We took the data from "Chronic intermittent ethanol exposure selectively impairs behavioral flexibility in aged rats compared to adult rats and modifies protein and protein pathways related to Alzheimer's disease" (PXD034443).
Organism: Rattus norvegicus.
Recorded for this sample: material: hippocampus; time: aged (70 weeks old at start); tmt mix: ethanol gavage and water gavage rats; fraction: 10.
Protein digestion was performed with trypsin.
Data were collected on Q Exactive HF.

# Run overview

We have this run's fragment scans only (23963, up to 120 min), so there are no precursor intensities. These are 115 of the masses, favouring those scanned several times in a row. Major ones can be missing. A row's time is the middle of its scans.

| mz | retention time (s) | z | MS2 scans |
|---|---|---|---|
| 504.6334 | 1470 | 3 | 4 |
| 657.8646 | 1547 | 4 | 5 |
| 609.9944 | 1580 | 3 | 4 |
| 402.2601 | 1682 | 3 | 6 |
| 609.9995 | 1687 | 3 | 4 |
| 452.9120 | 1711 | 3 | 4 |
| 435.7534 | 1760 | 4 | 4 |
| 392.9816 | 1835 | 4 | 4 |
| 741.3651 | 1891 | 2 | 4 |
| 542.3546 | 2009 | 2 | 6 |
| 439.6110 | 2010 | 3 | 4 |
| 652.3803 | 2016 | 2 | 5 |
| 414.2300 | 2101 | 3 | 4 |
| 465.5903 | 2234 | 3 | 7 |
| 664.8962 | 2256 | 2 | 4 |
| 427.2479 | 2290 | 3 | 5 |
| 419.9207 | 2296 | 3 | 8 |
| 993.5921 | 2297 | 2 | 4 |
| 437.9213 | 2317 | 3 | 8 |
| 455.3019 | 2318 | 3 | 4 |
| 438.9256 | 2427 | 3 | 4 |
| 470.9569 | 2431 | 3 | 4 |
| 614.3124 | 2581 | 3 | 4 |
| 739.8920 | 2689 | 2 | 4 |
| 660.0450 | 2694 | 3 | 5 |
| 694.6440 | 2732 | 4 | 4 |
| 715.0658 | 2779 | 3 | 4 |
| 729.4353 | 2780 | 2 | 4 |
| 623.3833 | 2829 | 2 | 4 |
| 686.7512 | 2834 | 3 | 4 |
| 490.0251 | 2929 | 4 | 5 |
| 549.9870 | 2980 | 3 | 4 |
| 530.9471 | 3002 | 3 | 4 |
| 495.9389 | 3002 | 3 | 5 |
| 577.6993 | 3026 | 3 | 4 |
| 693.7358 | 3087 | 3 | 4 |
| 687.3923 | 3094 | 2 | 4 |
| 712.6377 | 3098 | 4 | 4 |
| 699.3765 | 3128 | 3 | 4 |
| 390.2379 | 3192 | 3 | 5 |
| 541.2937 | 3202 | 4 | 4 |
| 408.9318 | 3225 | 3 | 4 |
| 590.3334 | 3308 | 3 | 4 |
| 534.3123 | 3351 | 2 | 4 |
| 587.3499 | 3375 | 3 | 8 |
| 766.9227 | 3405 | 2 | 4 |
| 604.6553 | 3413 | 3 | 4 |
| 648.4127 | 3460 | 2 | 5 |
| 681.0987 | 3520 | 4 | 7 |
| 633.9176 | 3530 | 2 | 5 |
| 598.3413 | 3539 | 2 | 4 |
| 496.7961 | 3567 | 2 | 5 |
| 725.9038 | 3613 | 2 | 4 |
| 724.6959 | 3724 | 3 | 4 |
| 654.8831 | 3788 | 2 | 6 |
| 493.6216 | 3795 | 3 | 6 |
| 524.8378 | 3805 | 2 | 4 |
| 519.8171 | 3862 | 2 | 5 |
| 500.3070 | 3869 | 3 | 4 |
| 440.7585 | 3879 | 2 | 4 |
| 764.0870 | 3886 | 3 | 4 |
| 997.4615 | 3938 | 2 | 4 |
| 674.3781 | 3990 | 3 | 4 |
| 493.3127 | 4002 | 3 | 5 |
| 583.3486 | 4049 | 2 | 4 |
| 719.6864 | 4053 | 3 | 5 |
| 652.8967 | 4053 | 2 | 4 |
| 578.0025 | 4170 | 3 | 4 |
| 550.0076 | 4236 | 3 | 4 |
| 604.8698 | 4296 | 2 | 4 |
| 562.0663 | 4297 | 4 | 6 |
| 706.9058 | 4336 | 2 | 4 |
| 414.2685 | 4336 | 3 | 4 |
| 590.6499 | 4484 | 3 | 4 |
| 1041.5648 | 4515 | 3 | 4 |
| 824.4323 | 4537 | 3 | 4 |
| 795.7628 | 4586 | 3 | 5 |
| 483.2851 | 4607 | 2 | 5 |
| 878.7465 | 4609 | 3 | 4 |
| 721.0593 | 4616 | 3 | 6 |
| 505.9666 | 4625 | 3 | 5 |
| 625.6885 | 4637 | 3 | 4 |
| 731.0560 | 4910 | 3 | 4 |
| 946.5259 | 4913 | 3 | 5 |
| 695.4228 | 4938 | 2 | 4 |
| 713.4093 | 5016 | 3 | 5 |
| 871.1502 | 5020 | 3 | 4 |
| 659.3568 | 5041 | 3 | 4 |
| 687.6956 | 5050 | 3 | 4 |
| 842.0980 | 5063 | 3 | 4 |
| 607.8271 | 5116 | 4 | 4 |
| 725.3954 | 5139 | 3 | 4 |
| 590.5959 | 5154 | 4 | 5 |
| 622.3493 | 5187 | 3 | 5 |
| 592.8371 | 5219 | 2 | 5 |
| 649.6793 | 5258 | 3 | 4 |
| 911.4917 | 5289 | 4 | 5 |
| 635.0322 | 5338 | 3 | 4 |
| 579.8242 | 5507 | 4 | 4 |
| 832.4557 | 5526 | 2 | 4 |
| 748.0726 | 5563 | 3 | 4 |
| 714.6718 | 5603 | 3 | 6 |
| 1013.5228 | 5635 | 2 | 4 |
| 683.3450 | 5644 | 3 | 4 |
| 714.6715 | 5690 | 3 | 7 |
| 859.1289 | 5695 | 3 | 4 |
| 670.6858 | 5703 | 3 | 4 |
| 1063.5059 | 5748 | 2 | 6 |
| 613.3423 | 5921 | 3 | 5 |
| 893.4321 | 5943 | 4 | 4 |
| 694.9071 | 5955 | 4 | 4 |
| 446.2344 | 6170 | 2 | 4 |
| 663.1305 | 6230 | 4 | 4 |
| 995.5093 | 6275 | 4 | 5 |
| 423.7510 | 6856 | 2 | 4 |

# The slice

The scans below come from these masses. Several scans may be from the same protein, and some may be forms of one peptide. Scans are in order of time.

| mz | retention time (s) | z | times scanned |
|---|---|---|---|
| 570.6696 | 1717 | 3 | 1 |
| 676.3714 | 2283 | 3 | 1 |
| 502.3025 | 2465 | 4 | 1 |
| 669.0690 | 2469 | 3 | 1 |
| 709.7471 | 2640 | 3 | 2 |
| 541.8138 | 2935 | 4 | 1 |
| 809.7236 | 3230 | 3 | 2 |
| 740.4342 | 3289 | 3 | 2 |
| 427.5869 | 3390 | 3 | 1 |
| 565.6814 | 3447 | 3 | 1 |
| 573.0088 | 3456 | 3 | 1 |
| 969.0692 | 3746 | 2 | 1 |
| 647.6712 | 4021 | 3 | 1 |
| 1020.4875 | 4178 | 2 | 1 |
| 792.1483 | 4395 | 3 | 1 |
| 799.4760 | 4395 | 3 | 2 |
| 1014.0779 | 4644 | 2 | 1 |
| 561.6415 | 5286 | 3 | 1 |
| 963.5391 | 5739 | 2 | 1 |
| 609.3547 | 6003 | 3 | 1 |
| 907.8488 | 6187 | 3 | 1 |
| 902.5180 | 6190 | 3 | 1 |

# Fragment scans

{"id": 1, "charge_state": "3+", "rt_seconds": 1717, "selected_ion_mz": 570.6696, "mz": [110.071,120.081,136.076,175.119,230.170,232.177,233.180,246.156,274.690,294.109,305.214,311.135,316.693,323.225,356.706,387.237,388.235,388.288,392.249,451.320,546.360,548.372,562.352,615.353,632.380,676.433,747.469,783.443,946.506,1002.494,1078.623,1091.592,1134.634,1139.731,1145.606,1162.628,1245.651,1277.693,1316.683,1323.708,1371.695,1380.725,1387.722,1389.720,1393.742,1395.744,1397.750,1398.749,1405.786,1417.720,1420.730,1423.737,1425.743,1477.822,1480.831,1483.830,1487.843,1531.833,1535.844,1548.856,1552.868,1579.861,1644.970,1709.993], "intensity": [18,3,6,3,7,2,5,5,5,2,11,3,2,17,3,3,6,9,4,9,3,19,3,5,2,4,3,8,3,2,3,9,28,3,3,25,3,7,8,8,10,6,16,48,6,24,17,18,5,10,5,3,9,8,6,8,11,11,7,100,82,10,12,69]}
Labelled peaks:
  451.320 y1
  548.372 y2
  274.690 y2²⁺
  676.433 y4
  747.469 y5
  1078.623 y8
  632.380 b3
  316.693 b3²⁺
  1091.592 b8
  1162.628 b9
  615.353 b3-NH3
  356.706 b4-NH3²⁺
  783.443 b5-NH3
  946.506 b6-NH3
  1145.606 b9-NH3
  1134.634 a9
  1709.993 precursor
  136.076 immonium Y
  305.214 tag ion
Peptide call: [TMTpro]-GNRPAYAGAPK[TMTpro]
Probability correct: 0.90
Protein: Lupus La protein homolog (Ssb, P38656)

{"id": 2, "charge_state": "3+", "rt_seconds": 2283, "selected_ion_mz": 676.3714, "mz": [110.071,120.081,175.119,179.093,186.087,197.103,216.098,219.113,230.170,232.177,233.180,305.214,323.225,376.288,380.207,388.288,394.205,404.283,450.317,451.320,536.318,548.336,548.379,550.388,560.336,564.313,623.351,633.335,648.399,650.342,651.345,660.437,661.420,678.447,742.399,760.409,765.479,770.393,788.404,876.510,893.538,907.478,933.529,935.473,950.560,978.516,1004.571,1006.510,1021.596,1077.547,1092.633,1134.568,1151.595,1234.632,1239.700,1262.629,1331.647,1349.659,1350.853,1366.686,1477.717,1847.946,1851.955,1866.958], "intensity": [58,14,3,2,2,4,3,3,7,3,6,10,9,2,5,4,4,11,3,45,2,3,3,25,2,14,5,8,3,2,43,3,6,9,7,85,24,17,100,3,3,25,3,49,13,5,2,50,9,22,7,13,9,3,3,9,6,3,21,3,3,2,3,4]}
Labelled peaks:
  451.320 y1
  550.388 y2
  678.447 y3
  765.479 y4
  893.538 y5
  950.560 y6
  1021.596 y7
  1092.633 y8
  1239.700 y9
  404.283 b1
  564.313 b2
  651.345 b3
  788.404 b4
  935.473 b5
  1006.510 b6
  1077.547 b7
  1134.568 b8
  1262.629 b9
  1349.659 b10
  1477.717 b11
  660.437 y3-H2O
  661.420 y3-NH3
  876.510 y5-NH3
  933.529 y6-NH3
  1004.571 y7-NH3
  633.335 b3-H2O
  770.393 b4-H2O
  1331.647 b10-H2O
  376.288 a1
  536.318 a2
  623.351 a3
  760.409 a4
  907.478 a5
  978.516 a6
  1234.632 a9
  186.087 GQ internal
  216.098 QS internal
  219.113 FA internal
  110.071 immonium H
  120.081 immonium F
  305.214 tag ion
Peptide call: [TMTpro]-VC[Carbamidomethyl]SHFAAGQSQVK[TMTpro]
Probability correct: 0.99
Protein: Synaptojanin-1 (Synj1, Q62910)

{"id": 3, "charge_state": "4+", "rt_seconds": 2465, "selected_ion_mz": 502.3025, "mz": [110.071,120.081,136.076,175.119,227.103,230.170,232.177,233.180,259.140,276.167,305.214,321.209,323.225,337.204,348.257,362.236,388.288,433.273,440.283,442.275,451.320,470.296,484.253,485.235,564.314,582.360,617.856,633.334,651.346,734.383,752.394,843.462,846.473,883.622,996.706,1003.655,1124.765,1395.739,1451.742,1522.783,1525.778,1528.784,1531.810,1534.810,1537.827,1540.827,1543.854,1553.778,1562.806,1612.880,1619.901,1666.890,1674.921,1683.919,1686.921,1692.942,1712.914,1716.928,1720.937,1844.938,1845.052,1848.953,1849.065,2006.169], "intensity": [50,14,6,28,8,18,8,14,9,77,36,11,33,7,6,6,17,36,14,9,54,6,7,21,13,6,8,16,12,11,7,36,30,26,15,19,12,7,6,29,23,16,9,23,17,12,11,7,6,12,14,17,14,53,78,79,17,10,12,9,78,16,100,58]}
Labelled peaks:
  451.320 y1
  883.622 y2
  996.706 y3
  1124.765 y4
  362.236 b1
  433.273 b2
  564.314 b3
  651.346 b4
  752.394 b5
  633.334 b4-H2O
  734.383 b5-H2O
  305.214 tag ion
Peptide call: [TMTpro]-GAMSTEQIK[TMTpro]K[TMTpro] with an M+1 precursor
Probability correct: 0.98
Protein: Alanine--tRNA ligase, cytoplasmic (Aars1, P50475)

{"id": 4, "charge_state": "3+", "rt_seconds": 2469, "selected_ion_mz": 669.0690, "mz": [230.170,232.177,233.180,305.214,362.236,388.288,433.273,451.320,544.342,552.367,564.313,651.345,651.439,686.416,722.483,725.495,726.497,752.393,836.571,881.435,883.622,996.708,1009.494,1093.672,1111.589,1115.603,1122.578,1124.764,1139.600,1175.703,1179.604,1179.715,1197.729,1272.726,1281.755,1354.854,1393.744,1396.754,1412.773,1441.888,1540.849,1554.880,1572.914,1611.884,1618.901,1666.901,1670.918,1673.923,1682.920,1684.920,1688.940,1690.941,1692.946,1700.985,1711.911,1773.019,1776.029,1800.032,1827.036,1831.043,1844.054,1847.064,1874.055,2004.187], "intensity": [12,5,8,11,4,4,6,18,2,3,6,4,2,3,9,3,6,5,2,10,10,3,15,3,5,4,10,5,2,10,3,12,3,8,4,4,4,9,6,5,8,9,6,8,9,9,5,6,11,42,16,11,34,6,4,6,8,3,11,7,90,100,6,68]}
Labelled peaks:
  451.320 y1
  883.622 y2
  996.708 y3
  1124.764 y4
  1354.854 y6
  1441.888 y7
  1572.914 y8
  362.236 b1
  433.273 b2
  564.313 b3
  651.345 b4
  752.393 b5
  881.435 b6
  1009.494 b7
  1122.578 b8
  1554.880 b9
  305.214 tag ion
Peptide call: [TMTpro]-GAMSTEQIK[TMTpro]K[TMTpro]
Probability correct: 0.99
Protein: Alanine--tRNA ligase, cytoplasmic (Aars1, P50475)

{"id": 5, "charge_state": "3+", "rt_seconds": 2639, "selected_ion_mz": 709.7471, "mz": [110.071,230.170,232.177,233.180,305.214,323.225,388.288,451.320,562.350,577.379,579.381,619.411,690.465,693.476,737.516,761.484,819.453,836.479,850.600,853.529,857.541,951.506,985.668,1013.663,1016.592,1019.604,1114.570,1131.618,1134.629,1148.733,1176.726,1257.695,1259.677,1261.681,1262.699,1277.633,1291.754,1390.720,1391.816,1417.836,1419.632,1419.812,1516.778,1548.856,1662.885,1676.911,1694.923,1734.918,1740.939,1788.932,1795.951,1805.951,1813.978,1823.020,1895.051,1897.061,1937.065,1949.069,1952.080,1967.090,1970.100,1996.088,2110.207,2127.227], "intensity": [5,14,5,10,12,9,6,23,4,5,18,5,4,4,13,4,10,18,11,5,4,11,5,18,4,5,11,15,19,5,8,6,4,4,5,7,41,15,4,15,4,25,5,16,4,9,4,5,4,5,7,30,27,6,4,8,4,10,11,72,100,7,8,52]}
Labelled peaks:
  451.320 y1
  579.381 y2
  836.479 y4
  951.506 y5
  1114.570 y6
  1277.633 y7
  1390.720 y8
  737.516 b1
  850.600 b2
  1013.663 b3
  1176.726 b4
  1291.754 b5
  1419.812 b6
  1548.856 b7
  1676.911 b8
  562.350 y2-NH3
  819.453 y4-NH3
  985.668 a3
  1148.733 a4
  1391.816 a6
  2127.227 precursor
  305.214 tag ion
Peptide call: [TMTpro]-K[TMTpro]LYYDQEQK[TMTpro]
Probability correct: 0.99
Protein: Carbonic anhydrase 4 (Ca4, P48284)

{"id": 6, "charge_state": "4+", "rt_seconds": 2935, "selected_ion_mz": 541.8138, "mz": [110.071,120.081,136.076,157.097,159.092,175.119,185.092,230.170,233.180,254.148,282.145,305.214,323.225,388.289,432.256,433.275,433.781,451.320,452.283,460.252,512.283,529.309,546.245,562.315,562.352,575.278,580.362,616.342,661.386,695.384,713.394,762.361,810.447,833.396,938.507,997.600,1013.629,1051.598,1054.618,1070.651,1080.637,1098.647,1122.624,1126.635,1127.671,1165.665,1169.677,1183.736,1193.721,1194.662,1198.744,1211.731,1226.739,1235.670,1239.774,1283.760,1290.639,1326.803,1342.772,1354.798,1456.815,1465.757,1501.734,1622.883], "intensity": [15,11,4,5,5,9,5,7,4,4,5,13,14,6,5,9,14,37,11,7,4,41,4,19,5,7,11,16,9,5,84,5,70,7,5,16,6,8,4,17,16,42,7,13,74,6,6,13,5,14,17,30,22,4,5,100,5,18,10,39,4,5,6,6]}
Labelled peaks:
  175.119 y1
  432.256 y4
  529.309 y5
  616.342 y6
  713.394 y7
  810.447 y8
  938.507 y10
  433.781 b2²⁺
  1013.629 b3
  1070.651 b4
  1127.671 b5
  1226.739 b6
  1283.760 b7
  1354.798 b8
  512.283 y5-NH3
  695.384 y7-H2O
  1198.744 a6
  1326.803 a8
  157.097 GV internal
  185.092 PS internal
  254.148 PGV internal
  282.145 PPS internal
  120.081 immonium F
  305.214 tag ion
Peptide call: [TMTpro]-K[TMTpro]EFGGVGAPPSPGVTR
Probability correct: 0.99
Protein: Synaptojanin-1 (Synj1, Q62910)

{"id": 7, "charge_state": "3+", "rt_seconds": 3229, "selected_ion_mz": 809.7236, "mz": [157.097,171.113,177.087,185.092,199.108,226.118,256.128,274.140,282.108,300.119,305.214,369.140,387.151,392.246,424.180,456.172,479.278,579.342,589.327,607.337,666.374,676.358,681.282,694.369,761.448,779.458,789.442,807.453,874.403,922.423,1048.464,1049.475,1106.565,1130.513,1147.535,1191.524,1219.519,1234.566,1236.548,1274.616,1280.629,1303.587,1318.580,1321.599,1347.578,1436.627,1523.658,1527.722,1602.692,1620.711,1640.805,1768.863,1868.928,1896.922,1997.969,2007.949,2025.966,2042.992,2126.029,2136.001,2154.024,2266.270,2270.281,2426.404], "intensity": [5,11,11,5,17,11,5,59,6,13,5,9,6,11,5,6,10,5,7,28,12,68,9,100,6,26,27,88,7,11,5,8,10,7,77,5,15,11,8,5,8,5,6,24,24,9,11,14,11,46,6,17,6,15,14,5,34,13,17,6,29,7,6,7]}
Labelled peaks: nothing assigned
Peptide call: none found

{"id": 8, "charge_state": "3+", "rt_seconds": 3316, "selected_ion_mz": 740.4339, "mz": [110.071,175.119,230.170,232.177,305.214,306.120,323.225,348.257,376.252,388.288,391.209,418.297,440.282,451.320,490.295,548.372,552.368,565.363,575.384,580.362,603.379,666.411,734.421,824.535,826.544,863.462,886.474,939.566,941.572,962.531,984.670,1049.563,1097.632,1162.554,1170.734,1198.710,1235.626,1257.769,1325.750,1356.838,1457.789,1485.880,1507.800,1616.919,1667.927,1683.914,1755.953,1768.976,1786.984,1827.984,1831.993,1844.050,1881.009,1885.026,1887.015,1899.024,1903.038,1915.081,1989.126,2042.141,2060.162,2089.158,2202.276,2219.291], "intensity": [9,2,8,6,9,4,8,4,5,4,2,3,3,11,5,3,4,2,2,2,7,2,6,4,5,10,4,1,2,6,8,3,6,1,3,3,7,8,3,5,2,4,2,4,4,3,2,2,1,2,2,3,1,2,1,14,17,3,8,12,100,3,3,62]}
Labelled peaks:
  451.320 y1
  552.368 y2
  984.670 y3
  1170.734 y5
  1257.769 y6
  1356.838 y7
  1485.880 y8
  1616.919 y9
  1844.050 y11
  376.252 b1
  490.295 b2
  603.379 b3
  734.421 b4
  863.462 b5
  962.531 b6
  1049.563 b7
  1235.626 b9
  1667.927 b10
  1768.976 b11
  348.257 a1
  575.384 a3
  2219.291 precursor
  305.214 tag ion
Peptide call: [TMTpro]-ANLMEVSADK[TMTpro]TK[TMTpro]
Probability correct: 0.99
Protein: Lupus La protein homolog (Ssb, P38656)

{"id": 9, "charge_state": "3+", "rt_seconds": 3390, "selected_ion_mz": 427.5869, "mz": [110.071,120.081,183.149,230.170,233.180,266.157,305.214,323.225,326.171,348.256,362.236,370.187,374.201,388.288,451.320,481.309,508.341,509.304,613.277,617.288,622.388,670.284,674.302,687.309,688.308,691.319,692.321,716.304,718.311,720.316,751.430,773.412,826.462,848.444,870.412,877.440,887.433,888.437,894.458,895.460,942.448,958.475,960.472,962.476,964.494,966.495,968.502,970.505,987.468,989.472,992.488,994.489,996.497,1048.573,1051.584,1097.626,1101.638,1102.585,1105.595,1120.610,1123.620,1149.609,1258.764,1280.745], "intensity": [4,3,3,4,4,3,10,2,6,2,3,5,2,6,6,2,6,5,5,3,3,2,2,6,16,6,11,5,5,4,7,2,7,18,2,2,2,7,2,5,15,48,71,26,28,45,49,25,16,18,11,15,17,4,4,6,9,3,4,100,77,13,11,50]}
Labelled peaks:
  451.320 y1
  508.341 y2
  622.388 y3
  751.430 y4
  773.412 b5
  348.256 a1
  1280.745 precursor
  305.214 tag ion
Peptide call: [TMTpro]-APGENGK[TMTpro]
Probability correct: 0.90
Protein: U6 snRNA-associated Sm-like protein LSm2 (Lsm2, A6KTP7)

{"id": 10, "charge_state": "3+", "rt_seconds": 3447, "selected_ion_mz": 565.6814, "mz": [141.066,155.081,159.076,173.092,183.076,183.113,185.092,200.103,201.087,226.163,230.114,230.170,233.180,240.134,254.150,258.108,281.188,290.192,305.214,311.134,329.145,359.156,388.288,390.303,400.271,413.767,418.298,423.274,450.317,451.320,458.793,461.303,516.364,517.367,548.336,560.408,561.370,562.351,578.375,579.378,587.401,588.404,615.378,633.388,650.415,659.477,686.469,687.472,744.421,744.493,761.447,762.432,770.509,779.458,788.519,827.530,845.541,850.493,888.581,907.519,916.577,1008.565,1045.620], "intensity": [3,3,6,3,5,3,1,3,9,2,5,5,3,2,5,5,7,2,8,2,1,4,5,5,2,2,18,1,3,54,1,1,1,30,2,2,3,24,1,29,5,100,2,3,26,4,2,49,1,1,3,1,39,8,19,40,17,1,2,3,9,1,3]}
Labelled peaks:
  451.320 y1
  226.163 y1²⁺
  579.378 y2
  290.192 y2²⁺
  650.415 y3
  779.458 y4
  850.493 y5
  907.519 y6
  1008.565 y7
  418.298 b1
  517.367 b2
  588.404 b3
  687.472 b4
  788.519 b5
  845.541 b6
  916.577 b7
  1045.620 b8
  561.370 y2-H2O
  562.351 y2-NH3
  633.388 y3-NH3
  761.447 y4-H2O
  762.432 y4-NH3
  770.509 b5-H2O
  827.530 b6-H2O
  390.303 a1
  560.408 a3
  659.477 a4
  888.581 a7
  141.066 TG-H2O internal
  159.076 TG internal
  173.092 AE-CO internal
  183.076 AE-H2O internal
  200.103 AQ internal
  201.087 AE internal
  230.114 TGA internal
  258.108 GAE internal
  311.134 EAQ-H2O internal
  329.145 EAQ internal
  359.156 TGAE internal
  305.214 tag ion
Peptide call: [TMTpro]-IVAVTGAEAQK[TMTpro]
Probability correct: 0.99
Protein: Alanine--tRNA ligase, cytoplasmic (Aars1, P50475)

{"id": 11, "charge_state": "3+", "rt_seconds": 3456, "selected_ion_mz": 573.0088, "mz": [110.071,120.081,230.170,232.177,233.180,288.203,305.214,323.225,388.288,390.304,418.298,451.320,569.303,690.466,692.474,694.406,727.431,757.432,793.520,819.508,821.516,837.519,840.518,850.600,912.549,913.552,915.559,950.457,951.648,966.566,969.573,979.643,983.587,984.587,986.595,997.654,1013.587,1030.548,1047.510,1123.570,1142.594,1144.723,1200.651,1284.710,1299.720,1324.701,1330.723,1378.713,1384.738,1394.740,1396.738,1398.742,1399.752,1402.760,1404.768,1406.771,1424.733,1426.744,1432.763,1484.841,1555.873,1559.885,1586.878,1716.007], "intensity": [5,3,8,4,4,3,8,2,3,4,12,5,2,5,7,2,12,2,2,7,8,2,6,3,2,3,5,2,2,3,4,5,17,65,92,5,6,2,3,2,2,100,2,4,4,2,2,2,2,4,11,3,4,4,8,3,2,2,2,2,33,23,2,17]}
Labelled peaks: nothing assigned
Peptide call: no confident match

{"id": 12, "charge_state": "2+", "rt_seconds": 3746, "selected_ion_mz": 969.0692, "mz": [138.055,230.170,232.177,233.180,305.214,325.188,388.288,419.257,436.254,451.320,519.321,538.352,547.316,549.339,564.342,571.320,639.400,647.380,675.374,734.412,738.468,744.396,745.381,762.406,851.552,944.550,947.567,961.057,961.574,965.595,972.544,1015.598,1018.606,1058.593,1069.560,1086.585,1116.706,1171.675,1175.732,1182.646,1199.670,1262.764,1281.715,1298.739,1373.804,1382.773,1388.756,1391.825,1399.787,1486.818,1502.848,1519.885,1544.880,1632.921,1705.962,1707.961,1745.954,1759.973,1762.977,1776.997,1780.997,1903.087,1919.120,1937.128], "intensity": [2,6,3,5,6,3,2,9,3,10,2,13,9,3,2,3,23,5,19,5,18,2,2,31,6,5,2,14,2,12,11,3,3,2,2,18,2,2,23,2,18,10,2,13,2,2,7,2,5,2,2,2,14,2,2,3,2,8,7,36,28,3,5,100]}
Labelled peaks:
  451.320 y1
  538.352 y2
  639.400 y3
  738.468 y4
  851.552 y5
  965.595 y6
  1175.732 y8
  1262.764 y9
  419.257 b1
  547.316 b2
  675.374 b3
  762.406 b4
  972.544 b6
  1086.585 b7
  1199.670 b8
  1298.739 b9
  1399.787 b10
  1486.818 b11
  1373.804 y10-NH3
  744.396 b4-H2O
  745.381 b4-NH3
  1069.560 b7-NH3
  1182.646 b8-NH3
  1281.715 b9-NH3
  519.321 a2
  647.380 a3
  734.412 a4
  944.550 a6
  1058.593 a7
  1171.675 a8
  1937.128 precursor
  325.188 PIN internal
  305.214 tag ion
Peptide call: [TMTpro]-NQQSPINIVTSK[TMTpro]
Probability correct: 0.99
Protein: Carbonic anhydrase 4 (Ca4, P48284)

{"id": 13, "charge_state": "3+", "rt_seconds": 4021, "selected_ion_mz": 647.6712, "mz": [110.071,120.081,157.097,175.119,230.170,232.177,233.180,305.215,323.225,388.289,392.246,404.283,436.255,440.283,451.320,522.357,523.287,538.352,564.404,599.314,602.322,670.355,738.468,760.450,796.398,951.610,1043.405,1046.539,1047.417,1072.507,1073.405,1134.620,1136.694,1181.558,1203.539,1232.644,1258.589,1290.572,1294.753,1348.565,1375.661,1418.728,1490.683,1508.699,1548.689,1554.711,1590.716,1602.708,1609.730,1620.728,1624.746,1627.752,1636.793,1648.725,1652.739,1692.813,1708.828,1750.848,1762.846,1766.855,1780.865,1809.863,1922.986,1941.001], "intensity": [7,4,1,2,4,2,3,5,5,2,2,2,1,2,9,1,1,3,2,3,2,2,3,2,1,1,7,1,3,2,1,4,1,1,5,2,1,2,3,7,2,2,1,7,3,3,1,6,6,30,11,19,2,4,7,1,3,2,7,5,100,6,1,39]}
Labelled peaks:
  451.320 y1
  538.352 y2
  738.468 y4
  1046.539 y7
  1232.644 y9
  1418.728 y10
  392.246 b1
  523.287 b2
  796.398 b4
  1203.539 b8
  1290.572 b9
  1490.683 b11
  1941.001 precursor
  305.215 tag ion
Peptide call: [TMTpro]-SMWSVNGDSISK[TMTpro], carrying a sodium ion in place of a proton (+21.982 Da) at an undetermined site
Probability correct: 0.40
Protein: Synaptojanin-1 (Synj1, Q62910), if the peptide is right

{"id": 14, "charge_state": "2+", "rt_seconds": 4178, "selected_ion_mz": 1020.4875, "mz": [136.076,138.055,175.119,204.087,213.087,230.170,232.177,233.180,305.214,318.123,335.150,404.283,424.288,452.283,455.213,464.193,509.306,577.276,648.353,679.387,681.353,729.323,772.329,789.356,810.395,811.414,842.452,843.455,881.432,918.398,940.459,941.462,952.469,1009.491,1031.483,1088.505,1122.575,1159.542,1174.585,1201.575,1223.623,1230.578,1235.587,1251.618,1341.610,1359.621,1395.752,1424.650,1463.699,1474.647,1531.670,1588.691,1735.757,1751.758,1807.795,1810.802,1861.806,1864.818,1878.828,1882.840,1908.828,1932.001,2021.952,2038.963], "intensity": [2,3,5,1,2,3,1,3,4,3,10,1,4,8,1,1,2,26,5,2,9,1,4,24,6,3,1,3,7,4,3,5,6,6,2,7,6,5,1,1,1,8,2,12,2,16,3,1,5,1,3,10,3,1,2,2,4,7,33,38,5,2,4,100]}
Labelled peaks:
  175.119 y1
  335.150 y2
  464.193 y3
  577.276 y4
  789.356 y6
  918.398 y7
  1031.483 y8
  1088.505 y9
  1159.542 y10
  1230.578 y11
  1359.621 y12
  1474.647 y13
  1531.670 y14
  1588.691 y15
  452.283 b1
  509.306 b2
  681.353 b4
  810.395 b5
  881.432 b6
  952.469 b7
  1009.491 b8
  1122.575 b9
  1251.618 b10
  1463.699 b12
  318.123 y2-NH3
  772.329 y6-NH3
  1341.610 y12-H2O
  424.288 a1
  1223.623 a10
  213.087 PD internal
  455.213 LEPD internal
  305.214 tag ion
Peptide call: [TMTpro]-FGGDEAAGLEPDLEC[Carbamidomethyl]R
Probability correct: 0.99
Protein: Alanine--tRNA ligase, cytoplasmic (Aars1, P50475)

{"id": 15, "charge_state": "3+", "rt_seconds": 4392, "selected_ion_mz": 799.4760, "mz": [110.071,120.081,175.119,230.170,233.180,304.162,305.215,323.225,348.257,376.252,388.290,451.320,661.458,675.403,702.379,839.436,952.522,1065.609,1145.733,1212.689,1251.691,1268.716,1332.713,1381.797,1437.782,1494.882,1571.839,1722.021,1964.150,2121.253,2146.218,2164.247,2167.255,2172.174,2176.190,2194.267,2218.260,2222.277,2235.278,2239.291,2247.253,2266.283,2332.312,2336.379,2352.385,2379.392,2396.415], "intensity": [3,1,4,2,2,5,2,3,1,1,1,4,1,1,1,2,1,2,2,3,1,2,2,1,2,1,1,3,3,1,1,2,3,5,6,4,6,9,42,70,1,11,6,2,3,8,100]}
Labelled peaks:
  175.119 y1
  1145.733 y7
  1722.021 y13
  1964.150 y15
  675.403 b3
  1251.691 b9
  2121.253 b14
  2396.415 precursor
  305.215 tag ion
Peptide call: [TMTpro]-QLEALGLAEK[TMTpro]PQLVTR with a sodium ion in place of a proton (+21.982 Da); the site is not settled
Probability correct: 0.40
Protein: Synaptojanin-1 (Synj1, Q62910), if the peptide is right

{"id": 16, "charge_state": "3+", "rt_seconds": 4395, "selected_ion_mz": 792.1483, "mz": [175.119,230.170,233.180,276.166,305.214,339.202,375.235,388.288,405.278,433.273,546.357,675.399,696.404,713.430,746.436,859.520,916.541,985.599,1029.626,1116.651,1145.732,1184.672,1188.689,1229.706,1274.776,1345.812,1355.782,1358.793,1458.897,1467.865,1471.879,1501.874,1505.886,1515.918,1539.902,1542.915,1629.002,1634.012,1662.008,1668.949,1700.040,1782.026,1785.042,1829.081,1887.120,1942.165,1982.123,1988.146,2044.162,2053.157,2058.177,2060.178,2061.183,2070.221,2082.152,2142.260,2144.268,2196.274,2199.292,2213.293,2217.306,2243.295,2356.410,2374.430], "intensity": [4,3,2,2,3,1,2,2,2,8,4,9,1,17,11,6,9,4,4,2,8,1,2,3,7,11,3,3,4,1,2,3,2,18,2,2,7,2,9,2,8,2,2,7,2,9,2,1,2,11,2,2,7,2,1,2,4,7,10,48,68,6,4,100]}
Labelled peaks:
  175.119 y1
  276.166 y2
  375.235 y3
  713.430 y6
  1145.732 y7
  1274.776 y8
  1345.812 y9
  1458.897 y10
  1515.918 y11
  1629.002 y12
  1700.040 y13
  1829.081 y14
  1942.165 y15
  433.273 b1
  546.357 b2
  675.399 b3
  746.436 b4
  859.520 b5
  916.541 b6
  1029.626 b7
  1229.706 b9
  1662.008 b10
  1887.120 b12
  696.404 y6-NH3
  405.278 a1
  1634.012 a10
  2374.430 precursor
  339.202 PQL internal
  305.214 tag ion
Peptide call: [TMTpro]-QLEALGLAEK[TMTpro]PQLVTR
Probability correct: 0.99
Protein: Synaptojanin-1 (Synj1, Q62910)

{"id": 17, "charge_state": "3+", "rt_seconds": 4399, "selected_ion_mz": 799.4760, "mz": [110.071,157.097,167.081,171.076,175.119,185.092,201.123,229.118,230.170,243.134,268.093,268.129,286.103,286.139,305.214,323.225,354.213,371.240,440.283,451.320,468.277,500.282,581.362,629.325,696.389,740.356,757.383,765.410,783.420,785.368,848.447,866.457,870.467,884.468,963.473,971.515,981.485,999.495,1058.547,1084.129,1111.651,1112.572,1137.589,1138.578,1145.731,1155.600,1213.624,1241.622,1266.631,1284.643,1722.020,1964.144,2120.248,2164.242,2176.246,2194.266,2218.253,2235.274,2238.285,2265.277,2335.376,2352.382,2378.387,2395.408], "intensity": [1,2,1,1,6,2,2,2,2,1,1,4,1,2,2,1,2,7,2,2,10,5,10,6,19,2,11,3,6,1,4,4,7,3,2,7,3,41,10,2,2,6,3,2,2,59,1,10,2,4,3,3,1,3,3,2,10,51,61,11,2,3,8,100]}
Labelled peaks: nothing assigned
Peptide call: no peptide assigned

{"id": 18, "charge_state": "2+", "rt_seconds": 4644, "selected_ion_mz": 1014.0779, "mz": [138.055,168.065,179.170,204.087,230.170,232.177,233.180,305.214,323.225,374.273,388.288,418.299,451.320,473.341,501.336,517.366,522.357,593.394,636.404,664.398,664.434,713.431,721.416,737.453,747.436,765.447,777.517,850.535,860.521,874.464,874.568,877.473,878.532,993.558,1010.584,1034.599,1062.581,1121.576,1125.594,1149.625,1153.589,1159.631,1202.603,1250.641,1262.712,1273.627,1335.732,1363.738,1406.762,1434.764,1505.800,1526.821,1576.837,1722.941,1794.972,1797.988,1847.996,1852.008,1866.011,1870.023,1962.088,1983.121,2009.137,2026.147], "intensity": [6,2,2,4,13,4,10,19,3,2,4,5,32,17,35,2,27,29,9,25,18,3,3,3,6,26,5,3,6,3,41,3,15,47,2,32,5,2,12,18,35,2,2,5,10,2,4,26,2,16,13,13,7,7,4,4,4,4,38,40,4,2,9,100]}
Labelled peaks:
  451.320 y1
  522.357 y2
  593.394 y3
  664.434 y4
  777.517 y5
  874.568 y6
  1034.599 y7
  1149.625 y8
  1262.712 y9
  1526.821 y11
  501.336 b2
  664.398 b3
  765.447 b4
  878.532 b5
  993.558 b6
  1153.589 b7
  1250.641 b8
  1434.764 b10
  1505.800 b11
  1576.837 b12
  747.436 b4-H2O
  860.521 b5-H2O
  374.273 a1
  473.341 a2
  636.404 a3
  737.453 a4
  850.535 a5
  1125.594 a7
  1406.762 a10
  305.214 tag ion
Peptide call: [TMTpro]-PVYTLDC[Carbamidomethyl]PLAAAK[TMTpro]
Probability correct: 0.99
Protein: Alanine--tRNA ligase, cytoplasmic (Aars1, P50475)

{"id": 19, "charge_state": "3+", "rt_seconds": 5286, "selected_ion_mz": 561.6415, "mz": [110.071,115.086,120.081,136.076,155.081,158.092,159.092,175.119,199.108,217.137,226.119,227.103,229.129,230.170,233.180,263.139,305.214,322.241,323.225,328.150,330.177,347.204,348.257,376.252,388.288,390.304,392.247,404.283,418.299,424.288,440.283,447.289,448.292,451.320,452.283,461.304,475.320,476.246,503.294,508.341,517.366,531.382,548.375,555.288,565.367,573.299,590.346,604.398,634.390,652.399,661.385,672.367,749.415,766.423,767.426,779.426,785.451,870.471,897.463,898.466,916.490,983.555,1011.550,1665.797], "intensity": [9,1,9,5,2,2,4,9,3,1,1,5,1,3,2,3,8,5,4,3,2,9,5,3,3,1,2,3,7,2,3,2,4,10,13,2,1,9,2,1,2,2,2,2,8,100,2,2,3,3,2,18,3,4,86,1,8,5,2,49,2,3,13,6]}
Labelled peaks:
  175.119 y1
  347.204 y3
  476.246 y4
  573.299 y5
  672.367 y6
  785.451 y7
  916.490 y8
  452.283 b1
  565.367 b2
  652.399 b3
  767.426 b4
  898.466 b5
  1011.550 b6
  158.092 y1-NH3
  229.129 y2-NH3
  330.177 y3-NH3
  555.288 y5-H2O
  634.390 b3-H2O
  749.415 b4-H2O
  424.288 a1
  870.471 a5
  983.555 a6
  199.108 PE-CO internal
  227.103 PE internal
  328.150 PET internal
  120.081 immonium F
  305.214 tag ion
Peptide call: [TMTpro]-FLSDMLVPETAR
Probability correct: 0.99
Protein: LanC like glutathione S-transferase 2 (Lancl2, A0ABK0LJ32)

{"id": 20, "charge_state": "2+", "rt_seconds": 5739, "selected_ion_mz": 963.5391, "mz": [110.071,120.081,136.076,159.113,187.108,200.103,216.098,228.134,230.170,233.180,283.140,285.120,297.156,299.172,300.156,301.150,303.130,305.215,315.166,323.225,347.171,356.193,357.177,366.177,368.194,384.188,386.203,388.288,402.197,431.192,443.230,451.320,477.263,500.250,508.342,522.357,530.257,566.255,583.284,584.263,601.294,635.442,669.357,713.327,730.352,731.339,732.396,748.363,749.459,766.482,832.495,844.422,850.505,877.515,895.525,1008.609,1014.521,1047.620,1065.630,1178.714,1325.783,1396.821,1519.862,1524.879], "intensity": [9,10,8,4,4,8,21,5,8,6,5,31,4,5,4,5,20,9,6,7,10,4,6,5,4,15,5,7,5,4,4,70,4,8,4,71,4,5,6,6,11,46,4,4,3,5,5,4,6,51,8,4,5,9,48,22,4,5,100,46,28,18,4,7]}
Labelled peaks:
  451.320 y1
  522.357 y2
  635.442 y3
  766.482 y4
  895.525 y5
  1008.609 y6
  1065.630 y7
  1178.714 y8
  1325.783 y9
  1396.821 y10
  1524.879 y11
  216.098 b2
  303.130 b3
  402.197 b4
  530.257 b5
  601.294 b6
  748.363 b7
  749.459 y4-NH3
  877.515 y5-H2O
  1047.620 y7-H2O
  285.120 b3-H2O
  384.188 b4-H2O
  583.284 b6-H2O
  584.263 b6-NH3
  730.352 b7-H2O
  731.339 b7-NH3
  844.422 b8-NH3
  1014.521 b10-NH3
  159.113 SV-CO internal
  187.108 SV internal
  200.103 QA internal
  228.134 VQ internal
  283.140 NSV-H2O internal
  297.156 SVQ-H2O internal
  299.172 VQA internal
  300.156 GLE internal
  301.150 NSV internal
  315.166 SVQ internal
  347.171 QAF internal
  386.203 SVQA internal
  120.081 immonium F
  305.215 tag ion
Peptide call: TNSVQAFLGLEMLAK[TMTpro]
Probability correct: 0.99
Protein: Synaptojanin-1 (Synj1, Q62910)

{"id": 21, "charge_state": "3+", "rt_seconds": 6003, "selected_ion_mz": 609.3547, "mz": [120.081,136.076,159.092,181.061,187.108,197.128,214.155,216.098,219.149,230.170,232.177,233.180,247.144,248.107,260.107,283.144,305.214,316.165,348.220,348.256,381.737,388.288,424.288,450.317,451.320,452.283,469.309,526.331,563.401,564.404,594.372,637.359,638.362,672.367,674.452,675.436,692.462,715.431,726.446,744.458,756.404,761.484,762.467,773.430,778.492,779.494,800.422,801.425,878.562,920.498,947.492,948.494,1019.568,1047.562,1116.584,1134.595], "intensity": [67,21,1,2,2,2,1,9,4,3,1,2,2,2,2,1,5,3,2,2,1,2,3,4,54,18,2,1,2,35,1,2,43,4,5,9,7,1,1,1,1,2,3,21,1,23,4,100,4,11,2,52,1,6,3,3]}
Labelled peaks:
  451.320 y1
  564.404 y2
  692.462 y3
  779.494 y4
  878.562 y5
  452.283 b1
  638.362 b2
  801.425 b3
  948.494 b4
  1047.562 b5
  1134.595 b6
  674.452 y3-H2O
  675.436 y3-NH3
  761.484 y4-H2O
  762.467 y4-NH3
  381.737 y4-NH3²⁺
  1116.584 b6-H2O
  424.288 a1
  773.430 a3
  920.498 a4
  1019.568 a5
  187.108 VS internal
  216.098 SQ internal
  219.149 FV-CO internal
  247.144 FV internal
  120.081 immonium F
  136.076 immonium Y
  159.092 immonium W
  305.214 tag ion
Peptide call: [TMTpro]-FWYFVSQLK[TMTpro]
Probability correct: 0.99
Protein: Large ribosomal subunit protein eL20 (Rpl18a, P62718)

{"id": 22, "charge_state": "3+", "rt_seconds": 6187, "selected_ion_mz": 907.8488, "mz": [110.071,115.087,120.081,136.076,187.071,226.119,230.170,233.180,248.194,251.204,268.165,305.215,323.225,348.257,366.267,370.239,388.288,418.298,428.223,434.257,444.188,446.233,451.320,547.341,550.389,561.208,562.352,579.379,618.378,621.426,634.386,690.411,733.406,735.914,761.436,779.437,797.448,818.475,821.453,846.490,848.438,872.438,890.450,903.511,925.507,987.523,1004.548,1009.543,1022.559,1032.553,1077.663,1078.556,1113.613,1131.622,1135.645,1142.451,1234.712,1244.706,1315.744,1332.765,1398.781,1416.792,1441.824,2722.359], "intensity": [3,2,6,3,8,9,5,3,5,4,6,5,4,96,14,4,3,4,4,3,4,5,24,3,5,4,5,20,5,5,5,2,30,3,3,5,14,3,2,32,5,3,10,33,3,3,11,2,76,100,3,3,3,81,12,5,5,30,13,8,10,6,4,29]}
Labelled peaks:
  451.320 y1
  579.379 y2
  797.448 y3
  925.507 y4
  1022.559 y5
  1135.645 y6
  1234.712 y7
  434.257 b1
  547.341 b2
  618.378 b3
  733.406 b4
  846.490 b5
  903.511 b6
  1032.553 b7
  1131.622 b8
  1244.706 b9
  1315.744 b10
  1416.792 b11
  562.352 y2-NH3
  779.437 y3-H2O
  1113.613 b8-H2O
  1398.781 b11-H2O
  187.071 AD internal
  226.119 PQ internal
  444.188 PQW[Dioxidation] internal
  305.215 tag ion
Peptide call: [TMTpro]-EIADLGEVLATAVIPQW[Dioxidation]QK[TMTpro]
Probability correct: 0.90
Protein: Alanine--tRNA ligase, cytoplasmic (Aars1, P50475)

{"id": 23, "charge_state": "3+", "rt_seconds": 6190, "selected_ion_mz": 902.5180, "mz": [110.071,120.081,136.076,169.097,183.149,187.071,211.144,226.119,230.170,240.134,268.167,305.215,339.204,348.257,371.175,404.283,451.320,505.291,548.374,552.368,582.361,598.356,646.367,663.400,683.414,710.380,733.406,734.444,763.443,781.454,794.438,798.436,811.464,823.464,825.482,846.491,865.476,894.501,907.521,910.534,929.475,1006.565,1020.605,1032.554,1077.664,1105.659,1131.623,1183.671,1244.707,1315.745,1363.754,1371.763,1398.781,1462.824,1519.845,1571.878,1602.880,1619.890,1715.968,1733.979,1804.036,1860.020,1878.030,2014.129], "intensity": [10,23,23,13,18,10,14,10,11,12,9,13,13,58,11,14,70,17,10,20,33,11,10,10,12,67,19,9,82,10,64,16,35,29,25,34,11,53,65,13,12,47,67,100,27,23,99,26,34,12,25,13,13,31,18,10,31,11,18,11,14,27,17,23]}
Compared with scan 22, the neutral mass is about 15.99 Da lighter. Shared peaks include that scan's b4, b5, b7, b8, b9, b10 and y1. Moved by the same mass: that scan's y3 to 781.454, y5 to 1006.565.
Labelled peaks:
  451.320 y1
  781.454 y3
  1006.565 y5
  733.406 b4
  846.491 b5
  1032.554 b7
  1131.623 b8
  1244.707 b9
  1315.745 b10
  763.443 y3-H2O
  1398.781 b11-H2O
  339.204 IPQ internal
  305.215 tag ion
Peptide call: [TMTpro]-EIADLGEVLATAVIPQW[Oxidation]QK[TMTpro]
Probability correct: 0.70
Protein: Alanine--tRNA ligase, cytoplasmic (Aars1, P50475), if the peptide is right

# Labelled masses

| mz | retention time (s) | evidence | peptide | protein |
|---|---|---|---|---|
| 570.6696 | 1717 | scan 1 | [TMTpro]-GNRPAYAGAPK[TMTpro] | Ssb |
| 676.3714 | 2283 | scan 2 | [TMTpro]-VC[Carbamidomethyl]SHFAAGQSQVK[TMTpro] | Synj1 |
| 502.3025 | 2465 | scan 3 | [TMTpro]-GAMSTEQIK[TMTpro]K[TMTpro] with an M+1 precursor | Aars1 |
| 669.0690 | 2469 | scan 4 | [TMTpro]-GAMSTEQIK[TMTpro]K[TMTpro] | Aars1 |
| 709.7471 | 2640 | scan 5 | [TMTpro]-K[TMTpro]LYYDQEQK[TMTpro] | Ca4 |
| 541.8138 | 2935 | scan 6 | [TMTpro]-K[TMTpro]EFGGVGAPPSPGVTR | Synj1 |
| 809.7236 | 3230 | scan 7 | unknown | - |
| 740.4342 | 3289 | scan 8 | [TMTpro]-ANLMEVSADK[TMTpro]TK[TMTpro] | Ssb |
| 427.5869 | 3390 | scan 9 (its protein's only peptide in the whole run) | [TMTpro]-APGENGK[TMTpro] | Lsm2 (rests on one peptide) |
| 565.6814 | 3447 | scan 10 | [TMTpro]-IVAVTGAEAQK[TMTpro] | Aars1 |
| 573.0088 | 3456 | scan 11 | unknown | - |
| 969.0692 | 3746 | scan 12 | [TMTpro]-NQQSPINIVTSK[TMTpro] | Ca4 |
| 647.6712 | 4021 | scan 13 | [TMTpro]-SMWSVNGDSISK[TMTpro] with a sodium ion in place of a proton (+21.982 Da) (unlocalised) (only a guess) | Synj1, if the peptide is right |
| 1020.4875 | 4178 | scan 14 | [TMTpro]-FGGDEAAGLEPDLEC[Carbamidomethyl]R | Aars1 |
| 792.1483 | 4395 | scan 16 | [TMTpro]-QLEALGLAEK[TMTpro]PQLVTR | Synj1 |
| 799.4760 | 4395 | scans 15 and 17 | [TMTpro]-QLEALGLAEK[TMTpro]PQLVTR, carrying a sodium ion in place of a proton (+21.982 Da) at an undetermined site (only a guess) | Synj1, if the peptide is right |
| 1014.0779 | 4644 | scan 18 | [TMTpro]-PVYTLDC[Carbamidomethyl]PLAAAK[TMTpro] | Aars1 |
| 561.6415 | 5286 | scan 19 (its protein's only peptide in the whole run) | [TMTpro]-FLSDMLVPETAR | Lancl2 (rests on one peptide) |
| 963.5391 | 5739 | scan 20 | TNSVQAFLGLEMLAK[TMTpro] | Synj1 |
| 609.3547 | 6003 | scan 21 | [TMTpro]-FWYFVSQLK[TMTpro] | Rpl18a |
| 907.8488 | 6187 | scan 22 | [TMTpro]-EIADLGEVLATAVIPQW[Dioxidation]QK[TMTpro] | Aars1 |
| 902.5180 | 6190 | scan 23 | [TMTpro]-EIADLGEVLATAVIPQW[Oxidation]QK[TMTpro] (uncertain) | Aars1, if the peptide is right |

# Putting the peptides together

- Scans 1 and 8: 2 peptides of Lupus La protein homolog (Ssb, P38656). These scans cover residues 77-88 and 357-367 of its 415 residues.
- Scans 2, 6, 16 and 20: 4 peptides of Synaptojanin-1 (Synj1, Q62910). These scans cover residues 390-420, 686-698 and 1137-1152 of its 1574 residues. Scans 13 and 15 may belong here too.
- Scans 3, 4, 10, 14, 18 and 22: 5 peptides of Alanine--tRNA ligase, cytoplasmic (Aars1, P50475). These scans cover residues 138-153, 642-651, 665-677, 752-762 and 794-812 of its 968 residues. Scan 23 may belong here too.
- Scans 5 and 12: 2 peptides of Carbonic anhydrase 4 (Ca4, P48284). These scans cover residues 48-59 and 252-260 of its 309 residues.